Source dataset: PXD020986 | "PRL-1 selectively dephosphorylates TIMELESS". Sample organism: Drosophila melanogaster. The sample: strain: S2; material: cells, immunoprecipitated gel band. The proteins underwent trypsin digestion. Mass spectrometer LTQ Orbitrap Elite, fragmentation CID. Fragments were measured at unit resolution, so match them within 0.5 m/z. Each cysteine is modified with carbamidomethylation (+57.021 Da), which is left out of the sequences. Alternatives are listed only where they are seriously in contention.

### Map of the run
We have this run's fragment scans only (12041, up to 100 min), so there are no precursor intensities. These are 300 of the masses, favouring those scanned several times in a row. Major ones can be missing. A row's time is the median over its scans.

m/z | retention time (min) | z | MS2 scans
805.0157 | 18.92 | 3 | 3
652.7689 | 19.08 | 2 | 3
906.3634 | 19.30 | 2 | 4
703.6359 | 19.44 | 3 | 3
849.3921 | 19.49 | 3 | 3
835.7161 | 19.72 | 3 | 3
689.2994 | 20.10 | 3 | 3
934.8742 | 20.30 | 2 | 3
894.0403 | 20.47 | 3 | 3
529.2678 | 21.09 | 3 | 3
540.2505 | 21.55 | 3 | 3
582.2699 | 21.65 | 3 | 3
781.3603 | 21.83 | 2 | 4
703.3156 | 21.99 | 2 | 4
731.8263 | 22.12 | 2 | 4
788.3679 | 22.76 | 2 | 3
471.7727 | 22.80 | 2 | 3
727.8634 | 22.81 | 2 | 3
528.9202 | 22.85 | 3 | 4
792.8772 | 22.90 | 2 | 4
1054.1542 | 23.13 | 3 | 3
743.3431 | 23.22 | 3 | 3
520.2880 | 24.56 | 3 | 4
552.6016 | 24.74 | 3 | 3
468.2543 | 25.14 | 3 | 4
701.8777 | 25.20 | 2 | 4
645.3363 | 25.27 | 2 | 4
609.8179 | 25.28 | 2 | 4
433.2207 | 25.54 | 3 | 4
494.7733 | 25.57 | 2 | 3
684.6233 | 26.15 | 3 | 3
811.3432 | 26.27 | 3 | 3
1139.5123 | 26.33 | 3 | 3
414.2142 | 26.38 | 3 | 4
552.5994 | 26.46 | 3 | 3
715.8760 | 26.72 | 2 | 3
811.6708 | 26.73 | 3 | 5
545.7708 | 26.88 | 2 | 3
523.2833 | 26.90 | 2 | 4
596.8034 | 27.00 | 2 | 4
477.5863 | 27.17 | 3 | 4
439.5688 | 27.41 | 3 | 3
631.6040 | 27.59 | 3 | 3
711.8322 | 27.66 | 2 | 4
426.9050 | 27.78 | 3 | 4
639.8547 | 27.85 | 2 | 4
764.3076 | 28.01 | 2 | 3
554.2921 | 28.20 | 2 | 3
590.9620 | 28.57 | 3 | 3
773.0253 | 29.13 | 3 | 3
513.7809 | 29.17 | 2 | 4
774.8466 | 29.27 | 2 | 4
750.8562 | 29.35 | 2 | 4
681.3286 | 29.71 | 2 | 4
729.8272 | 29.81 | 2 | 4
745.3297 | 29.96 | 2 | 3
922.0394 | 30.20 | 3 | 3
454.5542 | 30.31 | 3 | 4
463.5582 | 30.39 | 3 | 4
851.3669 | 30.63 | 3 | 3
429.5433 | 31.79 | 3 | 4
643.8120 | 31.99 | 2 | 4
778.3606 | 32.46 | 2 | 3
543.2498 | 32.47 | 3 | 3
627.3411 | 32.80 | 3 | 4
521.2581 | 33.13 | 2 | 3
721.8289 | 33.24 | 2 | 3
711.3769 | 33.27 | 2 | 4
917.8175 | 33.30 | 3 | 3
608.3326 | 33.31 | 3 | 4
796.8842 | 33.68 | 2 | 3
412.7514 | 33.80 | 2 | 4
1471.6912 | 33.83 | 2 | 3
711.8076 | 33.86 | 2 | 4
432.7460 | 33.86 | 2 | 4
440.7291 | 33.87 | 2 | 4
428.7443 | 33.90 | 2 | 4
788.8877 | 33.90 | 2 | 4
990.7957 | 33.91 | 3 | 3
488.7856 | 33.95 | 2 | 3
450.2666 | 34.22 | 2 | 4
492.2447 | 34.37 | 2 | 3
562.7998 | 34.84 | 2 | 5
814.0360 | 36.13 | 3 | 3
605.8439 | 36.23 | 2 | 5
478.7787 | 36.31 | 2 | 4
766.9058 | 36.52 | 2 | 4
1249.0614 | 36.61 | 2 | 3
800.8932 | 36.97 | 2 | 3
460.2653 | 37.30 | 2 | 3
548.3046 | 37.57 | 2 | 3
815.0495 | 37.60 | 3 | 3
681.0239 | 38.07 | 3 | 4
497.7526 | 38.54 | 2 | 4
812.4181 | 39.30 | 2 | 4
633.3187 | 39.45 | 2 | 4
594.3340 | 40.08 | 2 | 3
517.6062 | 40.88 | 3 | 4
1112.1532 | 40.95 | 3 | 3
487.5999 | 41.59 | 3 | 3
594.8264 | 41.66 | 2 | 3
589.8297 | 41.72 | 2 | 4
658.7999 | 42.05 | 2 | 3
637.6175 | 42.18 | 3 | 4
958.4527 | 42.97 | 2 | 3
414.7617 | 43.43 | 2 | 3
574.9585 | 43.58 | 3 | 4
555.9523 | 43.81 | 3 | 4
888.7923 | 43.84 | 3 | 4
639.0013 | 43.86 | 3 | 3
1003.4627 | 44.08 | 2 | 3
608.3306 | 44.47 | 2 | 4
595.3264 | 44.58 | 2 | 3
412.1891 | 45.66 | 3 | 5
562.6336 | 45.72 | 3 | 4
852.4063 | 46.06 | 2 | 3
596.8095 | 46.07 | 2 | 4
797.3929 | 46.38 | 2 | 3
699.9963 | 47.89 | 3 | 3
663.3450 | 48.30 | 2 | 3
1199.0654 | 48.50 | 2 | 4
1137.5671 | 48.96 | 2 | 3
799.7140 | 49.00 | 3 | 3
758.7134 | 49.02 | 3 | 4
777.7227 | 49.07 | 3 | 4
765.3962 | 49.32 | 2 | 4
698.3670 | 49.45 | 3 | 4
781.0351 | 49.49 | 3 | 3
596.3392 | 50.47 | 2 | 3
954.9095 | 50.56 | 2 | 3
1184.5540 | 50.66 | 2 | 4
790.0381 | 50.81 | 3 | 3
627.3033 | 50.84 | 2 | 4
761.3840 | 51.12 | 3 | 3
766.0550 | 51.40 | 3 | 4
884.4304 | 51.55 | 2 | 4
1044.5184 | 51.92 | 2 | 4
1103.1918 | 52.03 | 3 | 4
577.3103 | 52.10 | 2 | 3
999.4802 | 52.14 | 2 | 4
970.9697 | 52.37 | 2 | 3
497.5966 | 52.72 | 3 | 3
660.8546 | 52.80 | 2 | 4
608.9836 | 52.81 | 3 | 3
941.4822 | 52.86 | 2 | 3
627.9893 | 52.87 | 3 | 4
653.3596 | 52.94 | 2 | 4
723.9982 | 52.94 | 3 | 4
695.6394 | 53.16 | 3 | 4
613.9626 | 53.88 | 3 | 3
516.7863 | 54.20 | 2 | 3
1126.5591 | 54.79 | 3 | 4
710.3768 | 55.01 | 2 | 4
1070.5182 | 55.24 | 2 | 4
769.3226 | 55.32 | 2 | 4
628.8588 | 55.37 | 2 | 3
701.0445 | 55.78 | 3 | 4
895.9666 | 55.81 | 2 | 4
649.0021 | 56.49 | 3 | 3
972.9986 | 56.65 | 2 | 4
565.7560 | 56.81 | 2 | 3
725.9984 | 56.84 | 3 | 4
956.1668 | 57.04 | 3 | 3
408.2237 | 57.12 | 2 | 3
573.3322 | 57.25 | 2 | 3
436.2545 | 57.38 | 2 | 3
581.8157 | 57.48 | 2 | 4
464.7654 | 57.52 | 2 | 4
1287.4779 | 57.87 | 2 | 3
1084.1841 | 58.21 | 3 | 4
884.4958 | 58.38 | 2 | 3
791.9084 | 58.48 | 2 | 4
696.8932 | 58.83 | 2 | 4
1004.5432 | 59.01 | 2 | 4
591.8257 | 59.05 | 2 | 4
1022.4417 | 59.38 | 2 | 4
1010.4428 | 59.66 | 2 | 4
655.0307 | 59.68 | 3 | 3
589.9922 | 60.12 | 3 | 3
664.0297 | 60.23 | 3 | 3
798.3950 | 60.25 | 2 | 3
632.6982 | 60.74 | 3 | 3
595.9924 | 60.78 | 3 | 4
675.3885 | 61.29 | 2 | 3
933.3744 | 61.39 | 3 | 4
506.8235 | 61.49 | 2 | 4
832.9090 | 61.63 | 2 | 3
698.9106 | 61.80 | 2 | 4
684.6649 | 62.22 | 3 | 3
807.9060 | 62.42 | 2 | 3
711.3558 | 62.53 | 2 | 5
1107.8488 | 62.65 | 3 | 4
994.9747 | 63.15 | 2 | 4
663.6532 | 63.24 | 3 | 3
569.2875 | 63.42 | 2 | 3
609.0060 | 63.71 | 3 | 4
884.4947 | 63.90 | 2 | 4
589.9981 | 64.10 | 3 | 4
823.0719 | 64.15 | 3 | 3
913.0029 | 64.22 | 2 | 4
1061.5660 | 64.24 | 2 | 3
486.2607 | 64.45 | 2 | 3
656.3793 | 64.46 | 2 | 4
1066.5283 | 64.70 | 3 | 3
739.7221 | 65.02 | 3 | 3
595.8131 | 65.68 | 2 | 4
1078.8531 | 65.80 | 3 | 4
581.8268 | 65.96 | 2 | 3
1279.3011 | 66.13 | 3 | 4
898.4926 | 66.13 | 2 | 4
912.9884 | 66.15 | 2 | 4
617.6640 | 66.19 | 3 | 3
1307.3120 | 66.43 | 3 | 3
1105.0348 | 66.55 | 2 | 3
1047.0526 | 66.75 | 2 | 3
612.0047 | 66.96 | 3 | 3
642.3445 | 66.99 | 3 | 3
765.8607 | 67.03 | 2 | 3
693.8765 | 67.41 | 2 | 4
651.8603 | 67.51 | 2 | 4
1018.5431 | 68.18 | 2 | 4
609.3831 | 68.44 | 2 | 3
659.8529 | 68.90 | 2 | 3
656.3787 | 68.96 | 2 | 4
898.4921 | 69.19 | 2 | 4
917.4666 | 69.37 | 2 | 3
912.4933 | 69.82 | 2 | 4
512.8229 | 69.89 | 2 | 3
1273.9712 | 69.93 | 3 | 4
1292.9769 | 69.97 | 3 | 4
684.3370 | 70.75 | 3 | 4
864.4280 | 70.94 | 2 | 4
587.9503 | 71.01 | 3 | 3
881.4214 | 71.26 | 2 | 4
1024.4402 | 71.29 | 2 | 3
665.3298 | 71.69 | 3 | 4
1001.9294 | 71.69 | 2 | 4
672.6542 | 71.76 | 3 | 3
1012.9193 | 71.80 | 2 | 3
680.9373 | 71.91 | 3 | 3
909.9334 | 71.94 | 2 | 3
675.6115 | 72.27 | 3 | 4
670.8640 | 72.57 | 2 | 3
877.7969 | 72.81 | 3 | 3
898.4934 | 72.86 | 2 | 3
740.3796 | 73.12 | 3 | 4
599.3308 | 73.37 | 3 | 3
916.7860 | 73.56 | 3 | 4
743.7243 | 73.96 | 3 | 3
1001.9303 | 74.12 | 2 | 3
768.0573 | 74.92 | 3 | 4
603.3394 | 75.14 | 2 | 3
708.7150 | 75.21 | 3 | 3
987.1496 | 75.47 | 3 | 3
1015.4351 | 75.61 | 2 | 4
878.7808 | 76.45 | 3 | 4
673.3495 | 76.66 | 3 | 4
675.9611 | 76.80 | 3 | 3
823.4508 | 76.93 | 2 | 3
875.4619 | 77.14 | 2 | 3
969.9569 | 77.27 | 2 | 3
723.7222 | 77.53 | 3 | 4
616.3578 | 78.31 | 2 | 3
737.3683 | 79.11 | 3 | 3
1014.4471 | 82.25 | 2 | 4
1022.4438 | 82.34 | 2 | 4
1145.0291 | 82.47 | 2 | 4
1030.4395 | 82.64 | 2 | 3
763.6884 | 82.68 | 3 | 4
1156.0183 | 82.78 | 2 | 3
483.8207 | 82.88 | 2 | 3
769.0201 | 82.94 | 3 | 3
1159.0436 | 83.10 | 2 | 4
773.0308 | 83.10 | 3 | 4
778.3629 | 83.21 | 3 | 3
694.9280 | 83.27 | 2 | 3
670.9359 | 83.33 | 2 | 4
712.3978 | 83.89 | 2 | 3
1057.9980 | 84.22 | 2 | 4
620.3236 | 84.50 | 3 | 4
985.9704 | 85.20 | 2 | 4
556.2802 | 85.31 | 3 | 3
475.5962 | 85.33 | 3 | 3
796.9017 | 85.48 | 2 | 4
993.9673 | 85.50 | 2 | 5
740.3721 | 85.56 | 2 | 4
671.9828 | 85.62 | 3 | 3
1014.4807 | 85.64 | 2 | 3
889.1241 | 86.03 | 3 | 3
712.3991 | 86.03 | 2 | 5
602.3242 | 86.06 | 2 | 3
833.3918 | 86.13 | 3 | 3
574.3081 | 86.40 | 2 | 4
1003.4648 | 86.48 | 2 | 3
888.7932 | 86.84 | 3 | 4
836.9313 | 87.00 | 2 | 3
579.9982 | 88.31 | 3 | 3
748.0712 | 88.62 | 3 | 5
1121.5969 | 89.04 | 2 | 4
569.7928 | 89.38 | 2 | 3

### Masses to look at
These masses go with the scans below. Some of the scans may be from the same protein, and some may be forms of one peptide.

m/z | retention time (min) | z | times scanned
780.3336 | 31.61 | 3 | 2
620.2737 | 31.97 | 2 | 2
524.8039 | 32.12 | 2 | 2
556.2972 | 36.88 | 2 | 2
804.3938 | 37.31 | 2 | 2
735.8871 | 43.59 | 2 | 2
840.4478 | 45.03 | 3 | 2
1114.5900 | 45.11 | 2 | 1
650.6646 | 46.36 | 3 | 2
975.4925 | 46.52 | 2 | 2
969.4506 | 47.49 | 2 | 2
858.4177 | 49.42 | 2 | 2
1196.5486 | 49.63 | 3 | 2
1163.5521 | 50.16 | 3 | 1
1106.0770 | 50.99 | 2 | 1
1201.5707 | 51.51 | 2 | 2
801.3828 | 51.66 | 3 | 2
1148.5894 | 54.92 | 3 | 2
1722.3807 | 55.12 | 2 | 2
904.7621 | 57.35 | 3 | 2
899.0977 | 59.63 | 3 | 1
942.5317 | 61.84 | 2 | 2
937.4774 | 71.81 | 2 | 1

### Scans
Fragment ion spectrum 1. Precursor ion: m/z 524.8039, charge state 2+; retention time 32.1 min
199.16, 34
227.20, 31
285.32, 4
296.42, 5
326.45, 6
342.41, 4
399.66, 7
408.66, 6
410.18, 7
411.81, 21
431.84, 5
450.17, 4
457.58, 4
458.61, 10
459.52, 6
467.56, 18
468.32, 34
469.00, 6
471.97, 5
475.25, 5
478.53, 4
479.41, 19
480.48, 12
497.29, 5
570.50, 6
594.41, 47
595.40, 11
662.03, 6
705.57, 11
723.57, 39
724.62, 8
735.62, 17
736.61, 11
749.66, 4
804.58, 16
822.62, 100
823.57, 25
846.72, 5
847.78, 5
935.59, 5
Explained peaks: 479.41 (y4) | 594.41 (y5) | 723.57 (y6) | 822.62 (y7) | 411.81 (y7++) | 935.59 (y8) | 468.32 (y8++) | 227.20 (b2) | 326.45 (b3) | 570.50 (b5) | 705.57 (y6-H2O) | 804.58 (y7-H2O) | 199.16 (a2) | 595.40 (y5 M+1) | 724.62 (y6 M+1) | 823.57 (y7 M+1)
ID: ILVEN[Deamidated]GFKK 98%
Protein: Protein Gawky (gw, Q8SY33)

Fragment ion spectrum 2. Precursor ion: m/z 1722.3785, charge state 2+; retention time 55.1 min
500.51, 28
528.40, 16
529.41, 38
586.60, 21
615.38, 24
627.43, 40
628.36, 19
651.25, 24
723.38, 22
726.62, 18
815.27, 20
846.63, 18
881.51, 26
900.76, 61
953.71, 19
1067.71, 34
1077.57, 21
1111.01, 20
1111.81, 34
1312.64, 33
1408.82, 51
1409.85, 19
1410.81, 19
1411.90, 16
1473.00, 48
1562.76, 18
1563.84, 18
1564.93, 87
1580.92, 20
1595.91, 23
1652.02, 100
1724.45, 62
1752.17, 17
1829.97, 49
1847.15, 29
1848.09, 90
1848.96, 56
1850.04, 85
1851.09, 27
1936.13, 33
Explained peaks: 528.40 (y5) | 627.43 (y6) | 726.62 (y7) | 900.76 (y9) | 1111.01 (y11) | 1408.82 (y14) | 1847.15 (y19) | 881.51 (b10-H2O) | 953.71 (b11-NH3) | 1580.92 (b18-NH3) | 628.36 (y6 M+1) | 1409.85 (y14 M+1)
ID: GQSQTGGIGIAGVGNSNVPVGANPSNPISSVVGPQAR 50% / QGSQTGGIGIAGVGNSNVPVGANPSNPISSVVGPQAR 10%
The order of two neighbouring residues is in doubt.
Protein: Protein Gawky (gw, Q8SY33), if the peptide is right

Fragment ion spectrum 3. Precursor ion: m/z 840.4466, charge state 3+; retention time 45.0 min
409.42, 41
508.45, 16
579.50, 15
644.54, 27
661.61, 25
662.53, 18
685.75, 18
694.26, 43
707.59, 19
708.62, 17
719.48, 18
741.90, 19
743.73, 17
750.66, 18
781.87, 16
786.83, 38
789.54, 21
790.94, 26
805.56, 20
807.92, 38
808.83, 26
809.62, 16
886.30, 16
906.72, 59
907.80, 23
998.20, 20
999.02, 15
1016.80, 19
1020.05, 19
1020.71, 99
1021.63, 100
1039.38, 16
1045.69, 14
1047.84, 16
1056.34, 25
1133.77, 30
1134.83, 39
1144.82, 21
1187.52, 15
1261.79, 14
Explained peaks: 409.42 (y3) | 508.45 (y4) | 579.50 (y5) | 707.59 (y6) | 906.72 (y8) | 1020.71 (y9) | 1133.77 (y10) | 1261.79 (y11) | 661.61 (b5) | 789.54 (b6) | 1016.80 (b8) | 1144.82 (b9) | 694.26 (b11++) | 750.66 (b12++) | 807.92 (b13++) | 1056.34 (b18++) | 1187.52 (b20++) | 644.54 (b5-NH3) | 907.80 (y8 M+1)
ID: YKQQIQNLQNQINAQQAVYVK 99%
Protein: Protein Gawky (gw, Q8SY33)

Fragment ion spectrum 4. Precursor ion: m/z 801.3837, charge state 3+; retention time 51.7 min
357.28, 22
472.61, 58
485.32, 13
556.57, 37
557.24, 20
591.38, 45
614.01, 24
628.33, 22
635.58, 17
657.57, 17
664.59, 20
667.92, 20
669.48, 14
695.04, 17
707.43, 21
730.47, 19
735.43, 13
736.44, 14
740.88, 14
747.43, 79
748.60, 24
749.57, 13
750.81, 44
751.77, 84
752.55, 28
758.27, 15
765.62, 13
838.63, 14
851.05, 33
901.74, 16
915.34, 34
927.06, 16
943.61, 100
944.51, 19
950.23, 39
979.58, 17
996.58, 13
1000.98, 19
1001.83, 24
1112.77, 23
Explained peaks: 591.38 (y5) | 747.43 (y7) | 943.61 (y9) | 472.61 (y9++) | 556.57 (y11++) | 614.01 (y12++) | 657.57 (y13++) | 750.81 (y14++) | 851.05 (y16++) | 915.34 (y17++) | 695.04 (b13++) | 950.23 (b19++) | 996.58 (y10-H2O) | 485.32 (b5-H2O) | 557.24 (b6-NH3) | 730.47 (b14++ or y7-NH3) | 748.60 (y7 M+1) | 944.51 (y9 M+1)
ID: SNSTLAQNSWSDPAPVGVSWGNK 90%
Protein: Protein Gawky (gw, Q8SY33)

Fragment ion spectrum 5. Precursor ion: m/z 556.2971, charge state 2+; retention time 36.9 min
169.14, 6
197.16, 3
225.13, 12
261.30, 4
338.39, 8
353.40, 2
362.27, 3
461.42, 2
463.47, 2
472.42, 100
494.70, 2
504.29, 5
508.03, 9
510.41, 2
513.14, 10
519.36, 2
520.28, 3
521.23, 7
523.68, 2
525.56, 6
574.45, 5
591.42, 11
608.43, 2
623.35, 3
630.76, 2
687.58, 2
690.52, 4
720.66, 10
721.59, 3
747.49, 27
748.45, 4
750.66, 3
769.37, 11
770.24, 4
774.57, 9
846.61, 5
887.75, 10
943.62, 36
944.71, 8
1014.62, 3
Against scan 4, this peptide measures about 1290.55 Da lighter. The peaks in common include scan 4's y5, y7, y9 and y9++.
Explained peaks: 261.30 (y2) | 504.29 (y4) | 591.42 (y5) | 690.52 (y6) | 747.49 (y7) | 846.61 (y8) | 943.62 (y9) | 472.42 (y9++) | 1014.62 (y10) | 508.03 (y10++) | 169.14 (b2) | 521.23 (b6) | 608.43 (b7) | 574.45 (y5-NH3) | 748.45 (y7 M+1) | 944.71 (y9 M+1)
ID: PAPVGVSWGNK 99%
Protein: Protein Gawky (gw, Q8SY33)

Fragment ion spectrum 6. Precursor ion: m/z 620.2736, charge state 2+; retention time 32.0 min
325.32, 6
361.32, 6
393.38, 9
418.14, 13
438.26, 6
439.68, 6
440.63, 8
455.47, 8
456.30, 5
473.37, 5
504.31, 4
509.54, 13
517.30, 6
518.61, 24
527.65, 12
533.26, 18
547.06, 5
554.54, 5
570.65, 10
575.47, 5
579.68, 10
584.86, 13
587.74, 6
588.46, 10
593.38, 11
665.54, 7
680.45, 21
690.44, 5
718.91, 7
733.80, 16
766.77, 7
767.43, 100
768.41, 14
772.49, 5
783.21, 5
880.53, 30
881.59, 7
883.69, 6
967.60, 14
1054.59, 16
Explained peaks: 361.32 (y2) | 418.14 (y3) | 533.26 (y4) | 680.45 (y5) | 767.43 (y6) | 880.53 (y7) | 967.60 (y8) | 1054.59 (y9) | 584.86 (y10++) | 473.37 (b5) | 455.47 (b5-H2O) | 690.44 (b7-NH3) | 768.41 (y6 M+1) | 881.59 (y7 M+1)
ID: ANSSLSM[Oxidation]DGWR 99%
Protein: Protein Gawky (gw, Q8SY33)

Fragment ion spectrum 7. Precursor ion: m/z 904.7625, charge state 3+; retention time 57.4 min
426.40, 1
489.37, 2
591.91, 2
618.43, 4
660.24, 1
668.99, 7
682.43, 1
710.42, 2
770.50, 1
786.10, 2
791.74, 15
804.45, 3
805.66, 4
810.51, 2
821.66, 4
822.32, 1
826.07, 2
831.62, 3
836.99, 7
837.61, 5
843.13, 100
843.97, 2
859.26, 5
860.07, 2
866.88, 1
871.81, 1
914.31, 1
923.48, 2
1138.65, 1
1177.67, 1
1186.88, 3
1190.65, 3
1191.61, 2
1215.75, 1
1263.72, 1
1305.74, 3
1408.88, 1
Explained peaks: 489.37 (y4) | 618.43 (y5) | 804.45 (y6) | 1190.65 (y10) | 1305.74 (y11) | 710.42 (y12++) | 859.26 (y15++) | 843.13 (y22+++) | 1191.61 (y10 M+1)
ID: DAP[Oxidation]GPPMWKPSINN[Deamidated]GTDLWESNLR 45% / DAPGPPM[Oxidation]WKPSINN[Deamidated]GTDLWESNLR 20% / DAPGPP[Oxidation]MWKPSINN[Deamidated]GTDLWESNLR 5% / DAPGP[Oxidation]PMWKPSINN[Deamidated]GTDLWESNLR 5%
The doubt is over which residue is modified.
Protein: Protein Gawky (gw, Q8SY33), if the peptide is right

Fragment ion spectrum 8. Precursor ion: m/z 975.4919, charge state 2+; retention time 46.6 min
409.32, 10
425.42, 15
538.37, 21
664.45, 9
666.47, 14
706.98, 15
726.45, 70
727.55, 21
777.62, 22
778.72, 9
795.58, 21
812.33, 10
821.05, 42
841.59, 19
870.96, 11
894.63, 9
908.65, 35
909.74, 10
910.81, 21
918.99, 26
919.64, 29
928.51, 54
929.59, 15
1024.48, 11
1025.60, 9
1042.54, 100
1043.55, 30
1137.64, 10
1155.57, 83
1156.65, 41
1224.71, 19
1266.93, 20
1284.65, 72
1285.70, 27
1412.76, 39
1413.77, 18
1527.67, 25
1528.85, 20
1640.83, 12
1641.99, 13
Explained peaks: 409.32 (y3) | 726.45 (y6) | 841.59 (y7) | 928.51 (y8) | 1042.54 (y9) | 1155.57 (y10) | 1284.65 (y11) | 1412.76 (y12) | 1527.67 (y13) | 1640.83 (y14) | 821.05 (y14++) | 918.99 (y16++) | 666.47 (b6) | 795.58 (b7) | 908.65 (b8) | 1224.71 (b11) | 1024.48 (y9-H2O) | 1137.64 (y10-H2O) | 777.62 (b7-H2O) | 538.37 (y4 or b5) | 706.98 (y12++ or b13++) | 727.55 (y6 M+1) | 778.72 (b7-H2O M+1) | 909.74 (b8 M+1) | 929.59 (y8 M+1) | 1043.55 (y9 M+1) | 1156.65 (y10 M+1) | 1285.70 (y11 M+1) | 1413.77 (y12 M+1) | 1528.85 (y13 M+1) | 1641.99 (y14 M+1)
ID: LPVLDKEINSDSTEFSR 99%
Protein: Protein Gawky (gw, Q8SY33)

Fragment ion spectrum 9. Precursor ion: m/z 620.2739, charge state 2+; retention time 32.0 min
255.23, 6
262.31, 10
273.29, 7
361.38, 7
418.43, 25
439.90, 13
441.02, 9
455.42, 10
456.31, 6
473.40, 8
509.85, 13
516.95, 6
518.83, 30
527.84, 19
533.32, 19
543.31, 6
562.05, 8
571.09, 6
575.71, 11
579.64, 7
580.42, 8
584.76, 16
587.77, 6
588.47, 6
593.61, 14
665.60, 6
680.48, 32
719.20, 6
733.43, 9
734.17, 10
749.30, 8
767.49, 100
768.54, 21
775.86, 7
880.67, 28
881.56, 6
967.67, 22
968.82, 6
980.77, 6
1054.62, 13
The same precursor as scan 6 and at about the same time. Shared peaks include scan 6's y2, y3, y4, y5, y6, y7, y8 and y9.
Explained peaks: 361.38 (y2) | 418.43 (y3) | 533.32 (y4) | 680.48 (y5) | 767.49 (y6) | 880.67 (y7) | 967.67 (y8) | 1054.62 (y9) | 527.84 (y9++) | 273.29 (b3) | 473.40 (b5) | 518.83 (y9-H2O++) | 255.23 (b3-H2O) | 455.42 (b5-H2O) | 543.31 (b6-NH3) | 768.54 (y6 M+1) | 881.56 (y7 M+1) | 968.82 (y8 M+1)
ID: ANSSLSM[Oxidation]DGWR 99%
Protein: Protein Gawky (gw, Q8SY33)

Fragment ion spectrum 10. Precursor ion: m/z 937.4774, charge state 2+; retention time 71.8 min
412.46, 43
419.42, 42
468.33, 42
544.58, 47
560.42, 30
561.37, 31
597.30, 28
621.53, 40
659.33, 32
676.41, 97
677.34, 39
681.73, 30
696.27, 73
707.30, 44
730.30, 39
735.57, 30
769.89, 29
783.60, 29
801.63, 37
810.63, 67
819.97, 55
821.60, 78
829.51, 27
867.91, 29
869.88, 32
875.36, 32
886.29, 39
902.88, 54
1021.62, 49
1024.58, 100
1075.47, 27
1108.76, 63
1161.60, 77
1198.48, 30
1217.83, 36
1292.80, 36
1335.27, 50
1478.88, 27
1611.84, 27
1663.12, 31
Explained peaks: 419.42 (y3) | 676.41 (y6) | 1161.60 (y10) | 1292.80 (y11) | 468.33 (b5) | 1198.48 (b11) | 677.34 (y6 M+1)
ID: ALVIANMNIEEAADMLR 90%
Protein: Protein Gawky (gw, Q8SY33)

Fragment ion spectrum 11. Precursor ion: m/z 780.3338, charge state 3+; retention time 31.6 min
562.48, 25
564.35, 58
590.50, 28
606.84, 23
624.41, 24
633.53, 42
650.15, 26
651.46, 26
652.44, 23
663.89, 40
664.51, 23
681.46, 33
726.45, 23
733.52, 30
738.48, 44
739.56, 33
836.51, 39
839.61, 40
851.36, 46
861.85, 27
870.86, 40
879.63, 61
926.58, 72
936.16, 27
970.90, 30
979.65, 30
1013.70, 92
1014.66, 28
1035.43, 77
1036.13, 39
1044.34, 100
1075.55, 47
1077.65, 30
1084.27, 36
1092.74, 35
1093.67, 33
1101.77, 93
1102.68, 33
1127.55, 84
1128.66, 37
Explained peaks: 564.35 (y6) | 651.46 (y7) | 738.48 (y8) | 839.61 (y9) | 926.58 (y10) | 1013.70 (y11) | 1127.55 (y12) | 851.36 (y17++) | 879.63 (y18++) | 936.16 (y19++) | 979.65 (y20++) | 1044.34 (y21++) | 1101.77 (y22++) | 726.45 (b7) | 1075.55 (b10) | 606.84 (b11++) | 663.89 (b12++) | 1014.66 (y11 M+1) | 1128.66 (y12 M+1)
ID: HDESLGSYADHNSSTSSGGFAGR 99%
Protein: Protein Gawky (gw, Q8SY33)

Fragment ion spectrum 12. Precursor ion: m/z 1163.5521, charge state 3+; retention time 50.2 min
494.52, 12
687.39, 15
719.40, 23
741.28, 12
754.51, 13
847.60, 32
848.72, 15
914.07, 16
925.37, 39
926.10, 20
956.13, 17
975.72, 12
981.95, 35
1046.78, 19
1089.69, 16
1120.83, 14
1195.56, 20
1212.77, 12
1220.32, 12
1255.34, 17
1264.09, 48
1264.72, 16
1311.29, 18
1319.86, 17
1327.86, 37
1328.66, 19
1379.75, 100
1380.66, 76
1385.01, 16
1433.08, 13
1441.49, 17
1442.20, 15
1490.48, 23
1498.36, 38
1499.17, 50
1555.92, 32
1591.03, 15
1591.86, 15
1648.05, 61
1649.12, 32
Explained peaks: 719.40 (y6) | 847.60 (y8) | 975.72 (y9) | 1195.56 (y11) | 1379.75 (y13) | 754.51 (y14++) | 925.37 (y17++) | 981.95 (y18++) | 1089.69 (y20++) | 1220.32 (y22++) | 1264.09 (y23++) | 1327.86 (y24++) | 1441.49 (y26++) | 1498.36 (y27++) | 1648.05 (y30++) | 494.52 (b5) | 1264.72 (y12-H2O) | 848.72 (y8 M+1) | 1380.66 (y13 M+1)
ID: GHDAINNLQSNFSELNINKPSGYQGASNQQSR 90%
Protein: Protein Gawky (gw, Q8SY33)

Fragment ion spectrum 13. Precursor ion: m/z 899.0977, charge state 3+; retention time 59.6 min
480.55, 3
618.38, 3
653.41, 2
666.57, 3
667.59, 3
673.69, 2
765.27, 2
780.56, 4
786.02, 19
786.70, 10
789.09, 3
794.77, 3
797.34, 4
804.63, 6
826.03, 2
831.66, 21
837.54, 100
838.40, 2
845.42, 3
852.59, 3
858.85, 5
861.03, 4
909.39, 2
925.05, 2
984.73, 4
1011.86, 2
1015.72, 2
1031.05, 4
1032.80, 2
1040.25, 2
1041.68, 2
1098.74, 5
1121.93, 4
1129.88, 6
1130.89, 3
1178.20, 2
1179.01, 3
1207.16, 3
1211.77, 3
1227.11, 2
Explained peaks: 618.38 (y5) | 804.63 (y6) | 1032.80 (y8) | 858.85 (y15++) | 1129.88 (y19++) | 1178.20 (y20++) | 786.02 (y20+++) | 837.54 (y22+++) | 666.57 (b7) | 852.59 (b8) | 786.70 (y6-H2O)
ID: DAPGPPMWKPSINNGTDLWESNLR 90%
Protein: Protein Gawky (gw, Q8SY33)

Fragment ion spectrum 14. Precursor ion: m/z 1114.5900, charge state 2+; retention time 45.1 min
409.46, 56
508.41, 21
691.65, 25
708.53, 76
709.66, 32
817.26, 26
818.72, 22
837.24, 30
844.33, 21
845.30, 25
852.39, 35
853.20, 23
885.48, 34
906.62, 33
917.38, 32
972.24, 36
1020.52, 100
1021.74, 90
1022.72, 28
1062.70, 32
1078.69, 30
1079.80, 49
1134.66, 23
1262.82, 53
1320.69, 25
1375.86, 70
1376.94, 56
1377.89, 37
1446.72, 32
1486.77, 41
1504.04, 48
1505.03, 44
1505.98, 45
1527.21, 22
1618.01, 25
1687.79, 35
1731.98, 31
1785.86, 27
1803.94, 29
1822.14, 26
Against scan 3, this peptide measures about 291.15 Da lighter. Recurring here: scan 3's y3, y4, y8 and y9.
Explained peaks: 409.46 (y3) | 508.41 (y4) | 906.62 (y8) | 1020.52 (y9) | 1375.86 (y12) | 1504.04 (y13) | 818.72 (y7-NH3) | 708.53 (b6-NH3) | 709.66 (b6-NH3 M+1) | 1376.94 (y12 M+1) | 1505.03 (y13 M+1)
ID: QQIQNLQNQINAQQAVYVK 90%
Protein: Protein Gawky (gw, Q8SY33)

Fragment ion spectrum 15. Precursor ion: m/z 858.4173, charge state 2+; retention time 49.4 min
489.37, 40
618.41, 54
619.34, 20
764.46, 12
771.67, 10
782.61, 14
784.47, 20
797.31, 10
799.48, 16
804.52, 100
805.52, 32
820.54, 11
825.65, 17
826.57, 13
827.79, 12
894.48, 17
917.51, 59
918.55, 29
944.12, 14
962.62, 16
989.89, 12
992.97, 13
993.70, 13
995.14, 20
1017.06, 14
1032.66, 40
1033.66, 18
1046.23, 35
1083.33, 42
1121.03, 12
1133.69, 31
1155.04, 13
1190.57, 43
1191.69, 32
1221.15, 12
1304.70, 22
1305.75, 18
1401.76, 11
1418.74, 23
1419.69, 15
Against scan 13, the neutral mass is about 979.45 Da lighter. Recurring here: that scan's y5, y6 and y8.
Explained peaks: 489.37 (y4) | 618.41 (y5) | 804.52 (y6) | 917.51 (y7) | 1032.66 (y8) | 1133.69 (y9) | 1190.57 (y10) | 1304.70 (y11) | 1418.74 (y12) | 799.48 (b8) | 1401.76 (y12-NH3) | 894.48 (b9-H2O) | 619.34 (y5 M+1) | 805.52 (y6 M+1) | 918.55 (y7 M+1) | 1033.66 (y8 M+1) | 1191.69 (y10 M+1) | 1305.75 (y11 M+1) | 1419.69 (y12 M+1)
ID: PSINNGTDLWESNLR 99%
Protein: Protein Gawky (gw, Q8SY33)

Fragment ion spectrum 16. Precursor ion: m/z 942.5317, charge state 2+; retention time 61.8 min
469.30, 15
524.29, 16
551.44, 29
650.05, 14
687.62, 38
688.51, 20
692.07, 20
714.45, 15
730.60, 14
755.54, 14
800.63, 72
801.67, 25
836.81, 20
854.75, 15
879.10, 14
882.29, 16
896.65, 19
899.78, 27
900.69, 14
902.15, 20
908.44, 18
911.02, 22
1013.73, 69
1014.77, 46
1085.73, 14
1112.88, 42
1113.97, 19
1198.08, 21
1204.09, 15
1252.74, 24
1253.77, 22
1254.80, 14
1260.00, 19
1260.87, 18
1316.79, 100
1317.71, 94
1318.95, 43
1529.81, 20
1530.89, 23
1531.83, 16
Explained peaks: 687.62 (y6) | 800.63 (y7) | 899.78 (y8) | 1013.73 (y9) | 1112.88 (y10) | 1260.00 (y11) | 1316.79 (y12) | 1529.81 (y14) | 469.30 (b5) | 1198.08 (b12) | 551.44 (b6-NH3) | 755.54 (b8-NH3) | 854.75 (b9-NH3) | 688.51 (y6 M+1) | 801.67 (y7 M+1) | 900.69 (y8 M+1) | 1014.77 (y9 M+1) | 1113.97 (y10 M+1) | 1260.87 (y11 M+1) | 1317.71 (y12 M+1) | 1530.89 (y14 M+1)
ID: LAGLNVGM[Oxidation]VNVINAEIIK 99%
Protein: Protein Gawky (gw, Q8SY33)

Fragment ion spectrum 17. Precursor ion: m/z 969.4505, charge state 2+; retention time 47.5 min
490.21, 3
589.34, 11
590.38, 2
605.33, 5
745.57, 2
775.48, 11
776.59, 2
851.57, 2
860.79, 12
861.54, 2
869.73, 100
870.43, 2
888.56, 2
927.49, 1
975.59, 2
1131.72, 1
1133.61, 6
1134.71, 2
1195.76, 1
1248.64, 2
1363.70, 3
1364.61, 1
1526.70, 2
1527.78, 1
Explained peaks: 589.34 (y5) | 775.48 (y6) | 888.56 (y7) | 975.59 (y8) | 1133.61 (y10) | 1248.64 (y11) | 1363.70 (y12) | 1526.70 (y13) | 869.73 (y15++) | 860.79 (y15-H2O++) | 590.38 (y5 M+1) | 776.59 (y6 M+1) | 1134.71 (y10 M+1) | 1364.61 (y12 M+1) | 1527.78 (y13 M+1)
ID: SIPNYDDGTSLWGQQTR 99%
Protein: Protein Gawky (gw, Q8SY33)

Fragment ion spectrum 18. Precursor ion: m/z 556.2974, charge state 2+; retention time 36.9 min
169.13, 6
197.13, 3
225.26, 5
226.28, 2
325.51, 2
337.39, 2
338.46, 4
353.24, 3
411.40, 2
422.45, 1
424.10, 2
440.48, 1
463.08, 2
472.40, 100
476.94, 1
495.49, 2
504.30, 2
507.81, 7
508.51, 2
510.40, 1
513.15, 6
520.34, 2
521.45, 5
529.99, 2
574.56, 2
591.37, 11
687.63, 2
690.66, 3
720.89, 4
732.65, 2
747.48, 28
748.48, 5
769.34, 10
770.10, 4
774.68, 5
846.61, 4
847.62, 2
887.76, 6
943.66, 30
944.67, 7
The same precursor as scan 5 and at about the same time. The peaks in common include scan 5's b2, b6, y5, y7, y8, y9, y9++ and y10++.
Explained peaks: 591.37 (y5) | 747.48 (y7) | 846.61 (y8) | 943.66 (y9) | 472.40 (y9++) | 507.81 (y10++) | 169.13 (b2) | 521.45 (b6) | 337.39 (a4) | 748.48 (y7 M+1) | 847.62 (y8 M+1) | 944.67 (y9 M+1)
ID: PAPVGVSWGNK 99%
Protein: Protein Gawky (gw, Q8SY33)

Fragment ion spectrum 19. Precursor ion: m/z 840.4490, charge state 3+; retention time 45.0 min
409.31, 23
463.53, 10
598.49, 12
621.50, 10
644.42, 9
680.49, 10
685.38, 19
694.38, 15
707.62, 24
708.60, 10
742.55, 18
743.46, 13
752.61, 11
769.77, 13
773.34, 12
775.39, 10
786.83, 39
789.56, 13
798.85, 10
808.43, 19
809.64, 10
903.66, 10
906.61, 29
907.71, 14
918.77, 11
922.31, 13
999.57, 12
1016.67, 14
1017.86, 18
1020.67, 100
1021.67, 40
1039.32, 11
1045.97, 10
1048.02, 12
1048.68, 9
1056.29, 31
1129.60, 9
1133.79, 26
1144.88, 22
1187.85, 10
The same precursor as scan 3 and at about the same time. The peaks in common include that scan's b6, b8, b18++, y3, y6, y8, y9 and y10.
Explained peaks: 409.31 (y3) | 707.62 (y6) | 906.61 (y8) | 1020.67 (y9) | 1133.79 (y10) | 752.61 (y13++) | 789.56 (b6) | 903.66 (b7) | 1016.67 (b8) | 1056.29 (b18++) | 644.42 (b5-NH3) | 708.60 (y6 M+1) | 907.71 (y8 M+1) | 1021.67 (y9 M+1)
ID: YKQQIQNLQNQINAQQAVYVK 90%
Protein: Protein Gawky (gw, Q8SY33)

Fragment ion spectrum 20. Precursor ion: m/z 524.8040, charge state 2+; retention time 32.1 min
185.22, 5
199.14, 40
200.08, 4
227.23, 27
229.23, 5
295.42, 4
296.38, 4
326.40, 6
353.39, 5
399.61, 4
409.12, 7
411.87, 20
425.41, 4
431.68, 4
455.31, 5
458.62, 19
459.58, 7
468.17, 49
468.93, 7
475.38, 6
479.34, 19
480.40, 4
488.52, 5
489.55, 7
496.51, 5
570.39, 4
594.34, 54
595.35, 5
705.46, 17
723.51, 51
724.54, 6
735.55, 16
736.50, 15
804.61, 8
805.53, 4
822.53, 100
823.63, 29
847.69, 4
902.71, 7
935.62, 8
The same precursor as scan 1 and at about the same time. The peaks in common include scan 1's b5, y4, y5, y6, y7, y7++, y8 and y8++.
Explained peaks: 479.34 (y4) | 594.34 (y5) | 723.51 (y6) | 822.53 (y7) | 411.87 (y7++) | 935.62 (y8) | 468.17 (y8++) | 227.23 (b2) | 326.40 (b3) | 455.31 (b4) | 570.39 (b5) | 902.71 (b8) | 705.46 (y6-H2O) | 199.14 (a2) | 480.40 (y4 M+1) | 595.35 (y5 M+1) | 724.54 (y6 M+1) | 823.63 (y7 M+1)
ID: ILVEN[Deamidated]GFKK 99%
Protein: Protein Gawky (gw, Q8SY33)

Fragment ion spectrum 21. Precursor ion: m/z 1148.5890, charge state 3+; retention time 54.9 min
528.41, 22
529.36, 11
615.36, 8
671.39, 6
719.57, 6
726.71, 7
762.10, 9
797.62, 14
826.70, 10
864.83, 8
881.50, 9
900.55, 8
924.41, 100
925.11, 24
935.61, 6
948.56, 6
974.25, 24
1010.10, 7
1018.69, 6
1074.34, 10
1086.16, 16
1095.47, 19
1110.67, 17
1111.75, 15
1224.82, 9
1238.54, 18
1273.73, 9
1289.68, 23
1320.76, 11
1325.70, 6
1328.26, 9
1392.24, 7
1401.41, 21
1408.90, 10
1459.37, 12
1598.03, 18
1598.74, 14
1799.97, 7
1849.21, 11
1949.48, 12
Explained peaks: 528.41 (y5) | 726.71 (y7) | 900.55 (y9) | 1224.82 (y12) | 1408.90 (y14) | 762.10 (y15++) | 797.62 (y16++) | 924.41 (y19++) | 1074.34 (y22++) | 1598.03 (b18) | 1018.69 (b23++) | 1320.76 (y28-H2O++) | 881.50 (b10-H2O) | 1110.67 (y11 or b25++)
ID: GQSQTGGIGIAGVGNSNVPVGANPSNPISSVVGPQAR 90%
Protein: Protein Gawky (gw, Q8SY33)

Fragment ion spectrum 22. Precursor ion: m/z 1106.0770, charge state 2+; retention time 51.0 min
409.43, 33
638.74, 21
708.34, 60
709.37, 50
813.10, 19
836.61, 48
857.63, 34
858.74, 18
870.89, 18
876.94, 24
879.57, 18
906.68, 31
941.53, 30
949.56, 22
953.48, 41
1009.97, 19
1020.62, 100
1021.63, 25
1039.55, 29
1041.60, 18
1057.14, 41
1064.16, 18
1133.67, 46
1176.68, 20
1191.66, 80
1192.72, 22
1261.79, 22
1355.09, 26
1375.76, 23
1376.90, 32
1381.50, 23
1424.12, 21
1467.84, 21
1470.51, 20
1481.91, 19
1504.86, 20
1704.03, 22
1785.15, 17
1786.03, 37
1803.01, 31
Compared with scan 14, this peptide measures about 17.03 Da lighter. Recurring here: that scan's y3, y8, y9 and y12.
Explained peaks: 409.43 (y3) | 906.68 (y8) | 1020.62 (y9) | 1133.67 (y10) | 1261.79 (y11) | 1375.76 (y12) | 708.34 (b6) | 836.61 (b7) | 1191.66 (b10) | 1376.90 (b12) | 1504.86 (b13) | 1704.03 (b15) | 1803.01 (b16) | 1785.15 (b16-H2O) | 1786.03 (b16-NH3) | 1021.63 (y9 M+1) | 1192.72 (b10 M+1)
ID: [Gln->pyro-Glu]-QQIQNLQNQINAQQAVYVK 99%
Protein: Protein Gawky (gw, Q8SY33)

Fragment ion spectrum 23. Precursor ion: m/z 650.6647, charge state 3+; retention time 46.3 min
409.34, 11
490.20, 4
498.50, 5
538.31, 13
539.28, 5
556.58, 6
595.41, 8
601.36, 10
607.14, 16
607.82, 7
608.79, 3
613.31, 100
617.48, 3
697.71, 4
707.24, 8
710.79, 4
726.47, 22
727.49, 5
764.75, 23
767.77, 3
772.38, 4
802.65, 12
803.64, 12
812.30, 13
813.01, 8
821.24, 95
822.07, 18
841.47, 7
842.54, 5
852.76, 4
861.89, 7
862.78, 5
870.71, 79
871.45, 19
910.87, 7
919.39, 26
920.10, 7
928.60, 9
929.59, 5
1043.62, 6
Same neutral mass as scan 8, at another charge and at about the same time. Recurring here: that scan's y3, y6, y7, y8, y14++ and y16++.
Explained peaks: 409.34 (y3) | 538.31 (y4) | 726.47 (y6) | 841.47 (y7) | 928.60 (y8) | 764.75 (y13++) | 821.24 (y14++) | 870.71 (y15++) | 919.39 (y16++) | 613.31 (y16+++ or b11++) | 707.24 (b13++ or y12++) | 539.28 (y4 M+1) | 727.49 (y6 M+1) | 929.59 (y8 M+1)
ID: LPVLDKEINSDSTEFSR 99%
Protein: Protein Gawky (gw, Q8SY33)

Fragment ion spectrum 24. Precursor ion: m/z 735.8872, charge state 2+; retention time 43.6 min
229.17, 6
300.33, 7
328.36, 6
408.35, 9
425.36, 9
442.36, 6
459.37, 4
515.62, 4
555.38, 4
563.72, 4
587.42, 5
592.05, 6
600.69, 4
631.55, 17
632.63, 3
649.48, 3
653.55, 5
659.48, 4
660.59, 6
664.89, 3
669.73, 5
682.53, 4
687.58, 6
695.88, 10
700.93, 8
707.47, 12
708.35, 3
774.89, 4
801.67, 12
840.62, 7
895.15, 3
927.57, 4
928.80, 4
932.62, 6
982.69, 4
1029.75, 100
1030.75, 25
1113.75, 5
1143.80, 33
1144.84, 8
Explained peaks: 631.55 (y6) | 801.67 (y8) | 932.62 (y9) | 1029.75 (y10) | 515.62 (y10++) | 1143.80 (y11) | 707.47 (y14++) | 229.17 (b3) | 328.36 (b4) | 442.36 (b5) | 840.62 (b9) | 425.36 (b5-NH3) | 653.55 (b7-NH3) | 300.33 (a4) | 632.63 (y6 M+1) | 1030.75 (y10 M+1) | 1144.84 (y11 M+1)
ID: GGNVNPMAVNVAISK 99%
Protein: Protein Gawky (gw, Q8SY33)

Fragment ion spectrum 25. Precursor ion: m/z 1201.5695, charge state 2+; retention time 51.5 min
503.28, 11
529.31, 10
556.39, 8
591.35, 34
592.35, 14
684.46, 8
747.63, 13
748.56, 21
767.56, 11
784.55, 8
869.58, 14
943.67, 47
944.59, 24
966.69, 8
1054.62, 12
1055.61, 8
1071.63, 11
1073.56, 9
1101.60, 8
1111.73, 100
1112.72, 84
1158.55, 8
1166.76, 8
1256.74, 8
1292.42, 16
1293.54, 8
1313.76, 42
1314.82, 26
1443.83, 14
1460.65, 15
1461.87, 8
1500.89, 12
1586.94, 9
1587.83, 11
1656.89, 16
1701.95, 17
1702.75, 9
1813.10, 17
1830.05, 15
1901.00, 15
Same neutral mass as scan 4, at another charge and at about the same time. Shared peaks include that scan's y5, y7 and y9.
Explained peaks: 591.35 (y5) | 747.63 (y7) | 943.67 (y9) | 1111.73 (y11) | 1313.76 (y13) | 1586.94 (y15) | 503.28 (b5) | 684.46 (b7-H2O) | 1071.63 (b10-H2O) | 1158.55 (b11-H2O) | 592.35 (y5 M+1) | 944.59 (y9 M+1) | 1112.72 (y11 M+1) | 1314.82 (y13 M+1) | 1587.83 (y15 M+1)
ID: SNSTLAQNSWSDPAPVGVSWGNK 90%
Protein: Protein Gawky (gw, Q8SY33)

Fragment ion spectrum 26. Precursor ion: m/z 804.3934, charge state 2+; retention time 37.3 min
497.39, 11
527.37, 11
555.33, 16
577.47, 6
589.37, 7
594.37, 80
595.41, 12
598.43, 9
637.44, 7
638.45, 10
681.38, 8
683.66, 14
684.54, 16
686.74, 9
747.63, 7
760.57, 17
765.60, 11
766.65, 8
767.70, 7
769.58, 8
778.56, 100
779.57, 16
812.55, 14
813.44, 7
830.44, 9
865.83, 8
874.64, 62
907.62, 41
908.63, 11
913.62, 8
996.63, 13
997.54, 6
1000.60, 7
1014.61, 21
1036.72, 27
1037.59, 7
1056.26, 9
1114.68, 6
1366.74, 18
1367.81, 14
Explained peaks: 497.39 (y4) | 594.37 (y5) | 681.38 (y6) | 778.56 (y7) | 907.62 (y8) | 1036.72 (y9) | 1366.74 (y12) | 830.44 (b7) | 1014.61 (b9) | 577.47 (y5-NH3) | 760.57 (y7-H2O) | 555.33 (b5-NH3) | 812.55 (b7-H2O) | 996.63 (b9-H2O) | 595.41 (y5 M+1) | 779.57 (y7 M+1) | 908.63 (y8 M+1) | 1037.59 (y9 M+1) | 1367.81 (y12 M+1)
ID: QISGWEEPSPPPQR 99%
Protein: Protein Gawky (gw, Q8SY33)

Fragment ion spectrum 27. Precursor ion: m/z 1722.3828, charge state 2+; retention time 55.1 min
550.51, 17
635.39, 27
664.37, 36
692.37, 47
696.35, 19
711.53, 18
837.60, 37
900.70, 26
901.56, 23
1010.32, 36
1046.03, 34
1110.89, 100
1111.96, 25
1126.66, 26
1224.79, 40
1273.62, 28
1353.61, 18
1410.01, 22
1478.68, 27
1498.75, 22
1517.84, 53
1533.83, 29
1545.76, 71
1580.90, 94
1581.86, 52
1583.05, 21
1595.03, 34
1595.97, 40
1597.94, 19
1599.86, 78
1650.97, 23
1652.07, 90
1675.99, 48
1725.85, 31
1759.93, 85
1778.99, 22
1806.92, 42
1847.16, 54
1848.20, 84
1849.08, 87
The same neutral mass as scan 21, in a different charge state and at about the same time. The peaks in common include that scan's b18, y9 and y12.
Explained peaks: 900.70 (y9) | 1110.89 (y11) | 1224.79 (y12) | 1650.97 (y17) | 1847.16 (y19) | 1273.62 (y27++) | 1126.66 (b13) | 1498.75 (b17) | 1597.94 (b18) | 711.53 (b8-H2O) | 1111.96 (y11 M+1)
ID: GQSQTGGIGIAGVGNSNVPVGANPSNPISSVVGPQAR 60%
Protein: Protein Gawky (gw, Q8SY33), if the peptide is right

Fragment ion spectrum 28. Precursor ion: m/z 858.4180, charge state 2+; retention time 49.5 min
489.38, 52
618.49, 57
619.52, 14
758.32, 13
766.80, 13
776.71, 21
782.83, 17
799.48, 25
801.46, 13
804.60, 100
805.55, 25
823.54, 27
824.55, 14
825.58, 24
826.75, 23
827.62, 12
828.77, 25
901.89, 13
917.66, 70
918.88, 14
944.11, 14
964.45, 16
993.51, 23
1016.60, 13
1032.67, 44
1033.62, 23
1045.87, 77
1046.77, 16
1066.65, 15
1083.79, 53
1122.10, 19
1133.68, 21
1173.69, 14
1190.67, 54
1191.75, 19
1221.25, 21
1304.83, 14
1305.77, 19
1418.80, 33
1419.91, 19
Same precursor as scan 15 and at about the same time. The peaks in common include that scan's y5, y6, y7, y8, y9, y10, y11 and y12.
Explained peaks: 489.38 (y4) | 618.49 (y5) | 804.60 (y6) | 917.66 (y7) | 1032.67 (y8) | 1133.68 (y9) | 1190.67 (y10) | 1304.83 (y11) | 1418.80 (y12) | 766.80 (y13++) | 799.48 (b8) | 1173.69 (y10-NH3) | 619.52 (y5 M+1) | 805.55 (y6 M+1) | 1033.62 (y8 M+1) | 1191.75 (y10 M+1) | 1419.91 (y12 M+1)
ID: PSINNGTDLWESNLR 99%
Protein: Protein Gawky (gw, Q8SY33)

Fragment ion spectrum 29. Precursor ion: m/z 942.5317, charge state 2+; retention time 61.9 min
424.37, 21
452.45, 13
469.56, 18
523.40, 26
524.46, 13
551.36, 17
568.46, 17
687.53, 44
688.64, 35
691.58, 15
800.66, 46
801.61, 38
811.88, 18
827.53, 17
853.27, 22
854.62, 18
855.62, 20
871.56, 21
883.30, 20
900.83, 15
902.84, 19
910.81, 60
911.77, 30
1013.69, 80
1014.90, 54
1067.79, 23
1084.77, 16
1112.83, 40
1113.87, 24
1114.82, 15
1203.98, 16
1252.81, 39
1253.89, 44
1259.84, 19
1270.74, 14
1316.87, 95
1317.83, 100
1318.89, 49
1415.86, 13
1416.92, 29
Same precursor as scan 16 and at about the same time. Shared peaks include scan 16's b5, y6, y7, y9, y10, y11 and y12.
Explained peaks: 687.53 (y6) | 800.66 (y7) | 1013.69 (y9) | 1112.83 (y10) | 1259.84 (y11) | 1316.87 (y12) | 1415.86 (y13) | 469.56 (b5) | 568.46 (b6) | 871.56 (b9) | 1084.77 (b11) | 452.45 (b5-NH3) | 551.36 (b6-NH3) | 854.62 (b9-NH3) | 1113.87 (y10 M+1)
ID: LAGLNVGM[Oxidation]VNVINAEIIK 90%
Protein: Protein Gawky (gw, Q8SY33)

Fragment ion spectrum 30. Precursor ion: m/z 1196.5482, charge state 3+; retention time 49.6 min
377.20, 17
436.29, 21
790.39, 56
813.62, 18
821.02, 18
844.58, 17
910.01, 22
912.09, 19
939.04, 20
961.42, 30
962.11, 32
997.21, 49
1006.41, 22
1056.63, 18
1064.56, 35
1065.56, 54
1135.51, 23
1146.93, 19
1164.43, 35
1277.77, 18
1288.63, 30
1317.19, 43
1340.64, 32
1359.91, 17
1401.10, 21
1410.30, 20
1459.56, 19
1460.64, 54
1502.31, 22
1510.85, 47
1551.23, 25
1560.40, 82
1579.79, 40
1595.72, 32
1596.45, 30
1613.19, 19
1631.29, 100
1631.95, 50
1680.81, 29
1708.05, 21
Explained peaks: 377.20 (y3) | 1064.56 (y9) | 1459.56 (y28++) | 1595.72 (y31++) | 1340.64 (b28-H2O++) | 961.42 (b19-NH3++ or b19-H2O++)
ID: NNVAAVTTWGDDTHSVNVGAPSSGSVSSNNWVDDK 60%
Protein: Protein Gawky (gw, Q8SY33), if the peptide is right

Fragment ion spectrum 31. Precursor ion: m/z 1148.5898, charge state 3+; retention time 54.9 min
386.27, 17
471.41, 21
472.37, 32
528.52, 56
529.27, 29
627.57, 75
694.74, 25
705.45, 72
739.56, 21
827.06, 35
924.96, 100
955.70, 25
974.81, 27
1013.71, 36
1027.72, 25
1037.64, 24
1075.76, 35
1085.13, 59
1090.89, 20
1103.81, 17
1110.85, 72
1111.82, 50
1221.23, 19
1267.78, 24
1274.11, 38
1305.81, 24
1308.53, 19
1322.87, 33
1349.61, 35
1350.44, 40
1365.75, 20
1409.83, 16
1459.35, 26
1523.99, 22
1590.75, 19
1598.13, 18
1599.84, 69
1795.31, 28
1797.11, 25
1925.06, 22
Explained peaks: 471.41 (y4) | 528.52 (y5) | 627.57 (y6) | 1013.71 (y10) | 1110.85 (y11) | 1027.72 (b12) | 1598.13 (b18) | 1599.84 (b35++) | 1349.61 (y29-H2O++) | 1111.82 (y11 M+1)
ID: GQSQTGGIGIAGVGNSNVPVGANPSNPISSVVGPQAR 60%
Protein: Protein Gawky (gw, Q8SY33), if the peptide is right

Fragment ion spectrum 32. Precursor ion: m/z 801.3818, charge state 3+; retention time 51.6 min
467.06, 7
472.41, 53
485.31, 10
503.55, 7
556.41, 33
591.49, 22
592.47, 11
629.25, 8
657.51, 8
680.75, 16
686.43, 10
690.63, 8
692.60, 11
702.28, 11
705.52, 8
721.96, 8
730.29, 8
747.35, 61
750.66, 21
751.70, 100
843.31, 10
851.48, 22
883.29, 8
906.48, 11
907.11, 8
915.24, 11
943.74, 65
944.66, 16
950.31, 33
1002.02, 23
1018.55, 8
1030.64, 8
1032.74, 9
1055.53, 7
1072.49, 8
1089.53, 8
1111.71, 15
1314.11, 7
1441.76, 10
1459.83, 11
Same neutral mass as scan 25, at another charge and at about the same time. Shared peaks include that scan's b5, y5, y7, y9 and y11.
Explained peaks: 591.49 (y5) | 690.63 (y6) | 747.35 (y7) | 943.74 (y9) | 472.41 (y9++) | 1111.71 (y11) | 556.41 (y11++) | 657.51 (y13++) | 750.66 (y14++) | 915.24 (y17++) | 503.55 (b5) | 702.28 (b7) | 1089.53 (b10) | 1459.83 (b14) | 950.31 (b19++) | 485.31 (b5-H2O) | 1072.49 (b10-NH3) | 1441.76 (b14-H2O) | 592.47 (y5 M+1) | 944.66 (y9 M+1)
ID: SNSTLAQNSWSDPAPVGVSWGNK 90%
Protein: Protein Gawky (gw, Q8SY33)

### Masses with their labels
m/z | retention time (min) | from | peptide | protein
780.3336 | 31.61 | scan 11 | HDESLGSYADHNSSTSSGGFAGR | gw
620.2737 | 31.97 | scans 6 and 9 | ANSSLSM[Oxidation]DGWR | gw
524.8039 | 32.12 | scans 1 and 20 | ILVEN[Deamidated]GFKK | gw
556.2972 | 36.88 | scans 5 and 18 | PAPVGVSWGNK | gw
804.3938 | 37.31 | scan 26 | QISGWEEPSPPPQR | gw
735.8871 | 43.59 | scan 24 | GGNVNPMAVNVAISK | gw
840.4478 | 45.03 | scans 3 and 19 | YKQQIQNLQNQINAQQAVYVK | gw
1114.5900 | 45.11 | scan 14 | QQIQNLQNQINAQQAVYVK | gw
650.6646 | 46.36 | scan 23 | LPVLDKEINSDSTEFSR | gw
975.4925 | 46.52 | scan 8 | LPVLDKEINSDSTEFSR | gw
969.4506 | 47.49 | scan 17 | SIPNYDDGTSLWGQQTR | gw
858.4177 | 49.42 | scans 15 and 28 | PSINNGTDLWESNLR | gw
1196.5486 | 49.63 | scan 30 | NNVAAVTTWGDDTHSVNVGAPSSGSVSSNNWVDDK (uncertain) | gw, if the peptide is right
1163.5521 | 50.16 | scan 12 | GHDAINNLQSNFSELNINKPSGYQGASNQQSR | gw
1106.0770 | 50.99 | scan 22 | [Gln->pyro-Glu]-QQIQNLQNQINAQQAVYVK | gw
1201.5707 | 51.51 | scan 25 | SNSTLAQNSWSDPAPVGVSWGNK | gw
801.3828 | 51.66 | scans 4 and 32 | SNSTLAQNSWSDPAPVGVSWGNK | gw
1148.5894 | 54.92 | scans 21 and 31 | GQSQTGGIGIAGVGNSNVPVGANPSNPISSVVGPQAR | gw
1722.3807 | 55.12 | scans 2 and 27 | GQSQTGGIGIAGVGNSNVPVGANPSNPISSVVGPQAR (uncertain) | gw, if the peptide is right
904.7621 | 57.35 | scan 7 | DAP[Oxidation]GPPMWKPSINN[Deamidated]GTDLWESNLR (only a guess) | gw, if the peptide is right
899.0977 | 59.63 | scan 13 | DAPGPPMWKPSINNGTDLWESNLR | gw
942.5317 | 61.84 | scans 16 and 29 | LAGLNVGM[Oxidation]VNVINAEIIK | gw
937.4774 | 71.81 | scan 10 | ALVIANMNIEEAADMLR | gw

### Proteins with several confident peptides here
- Scans 1, 3, 4, 5, 6, 8, 9, 10, 11, 12, 13, 14, 15, 16, 17, 18, 19, 20, 21, 22, 23, 24, 25, 26, 28, 29 and 32: 17 peptides of Protein Gawky (gw, Q8SY33). These scans cover residues 34-57, 312-325, 327-343, 367-403, 465-487, 532-549, 556-564, 570-597, 599-621, 772-807, 840-871 and 877-893 of its 1384 residues. Scans 2, 7, 27, 30 and 31 may belong here too.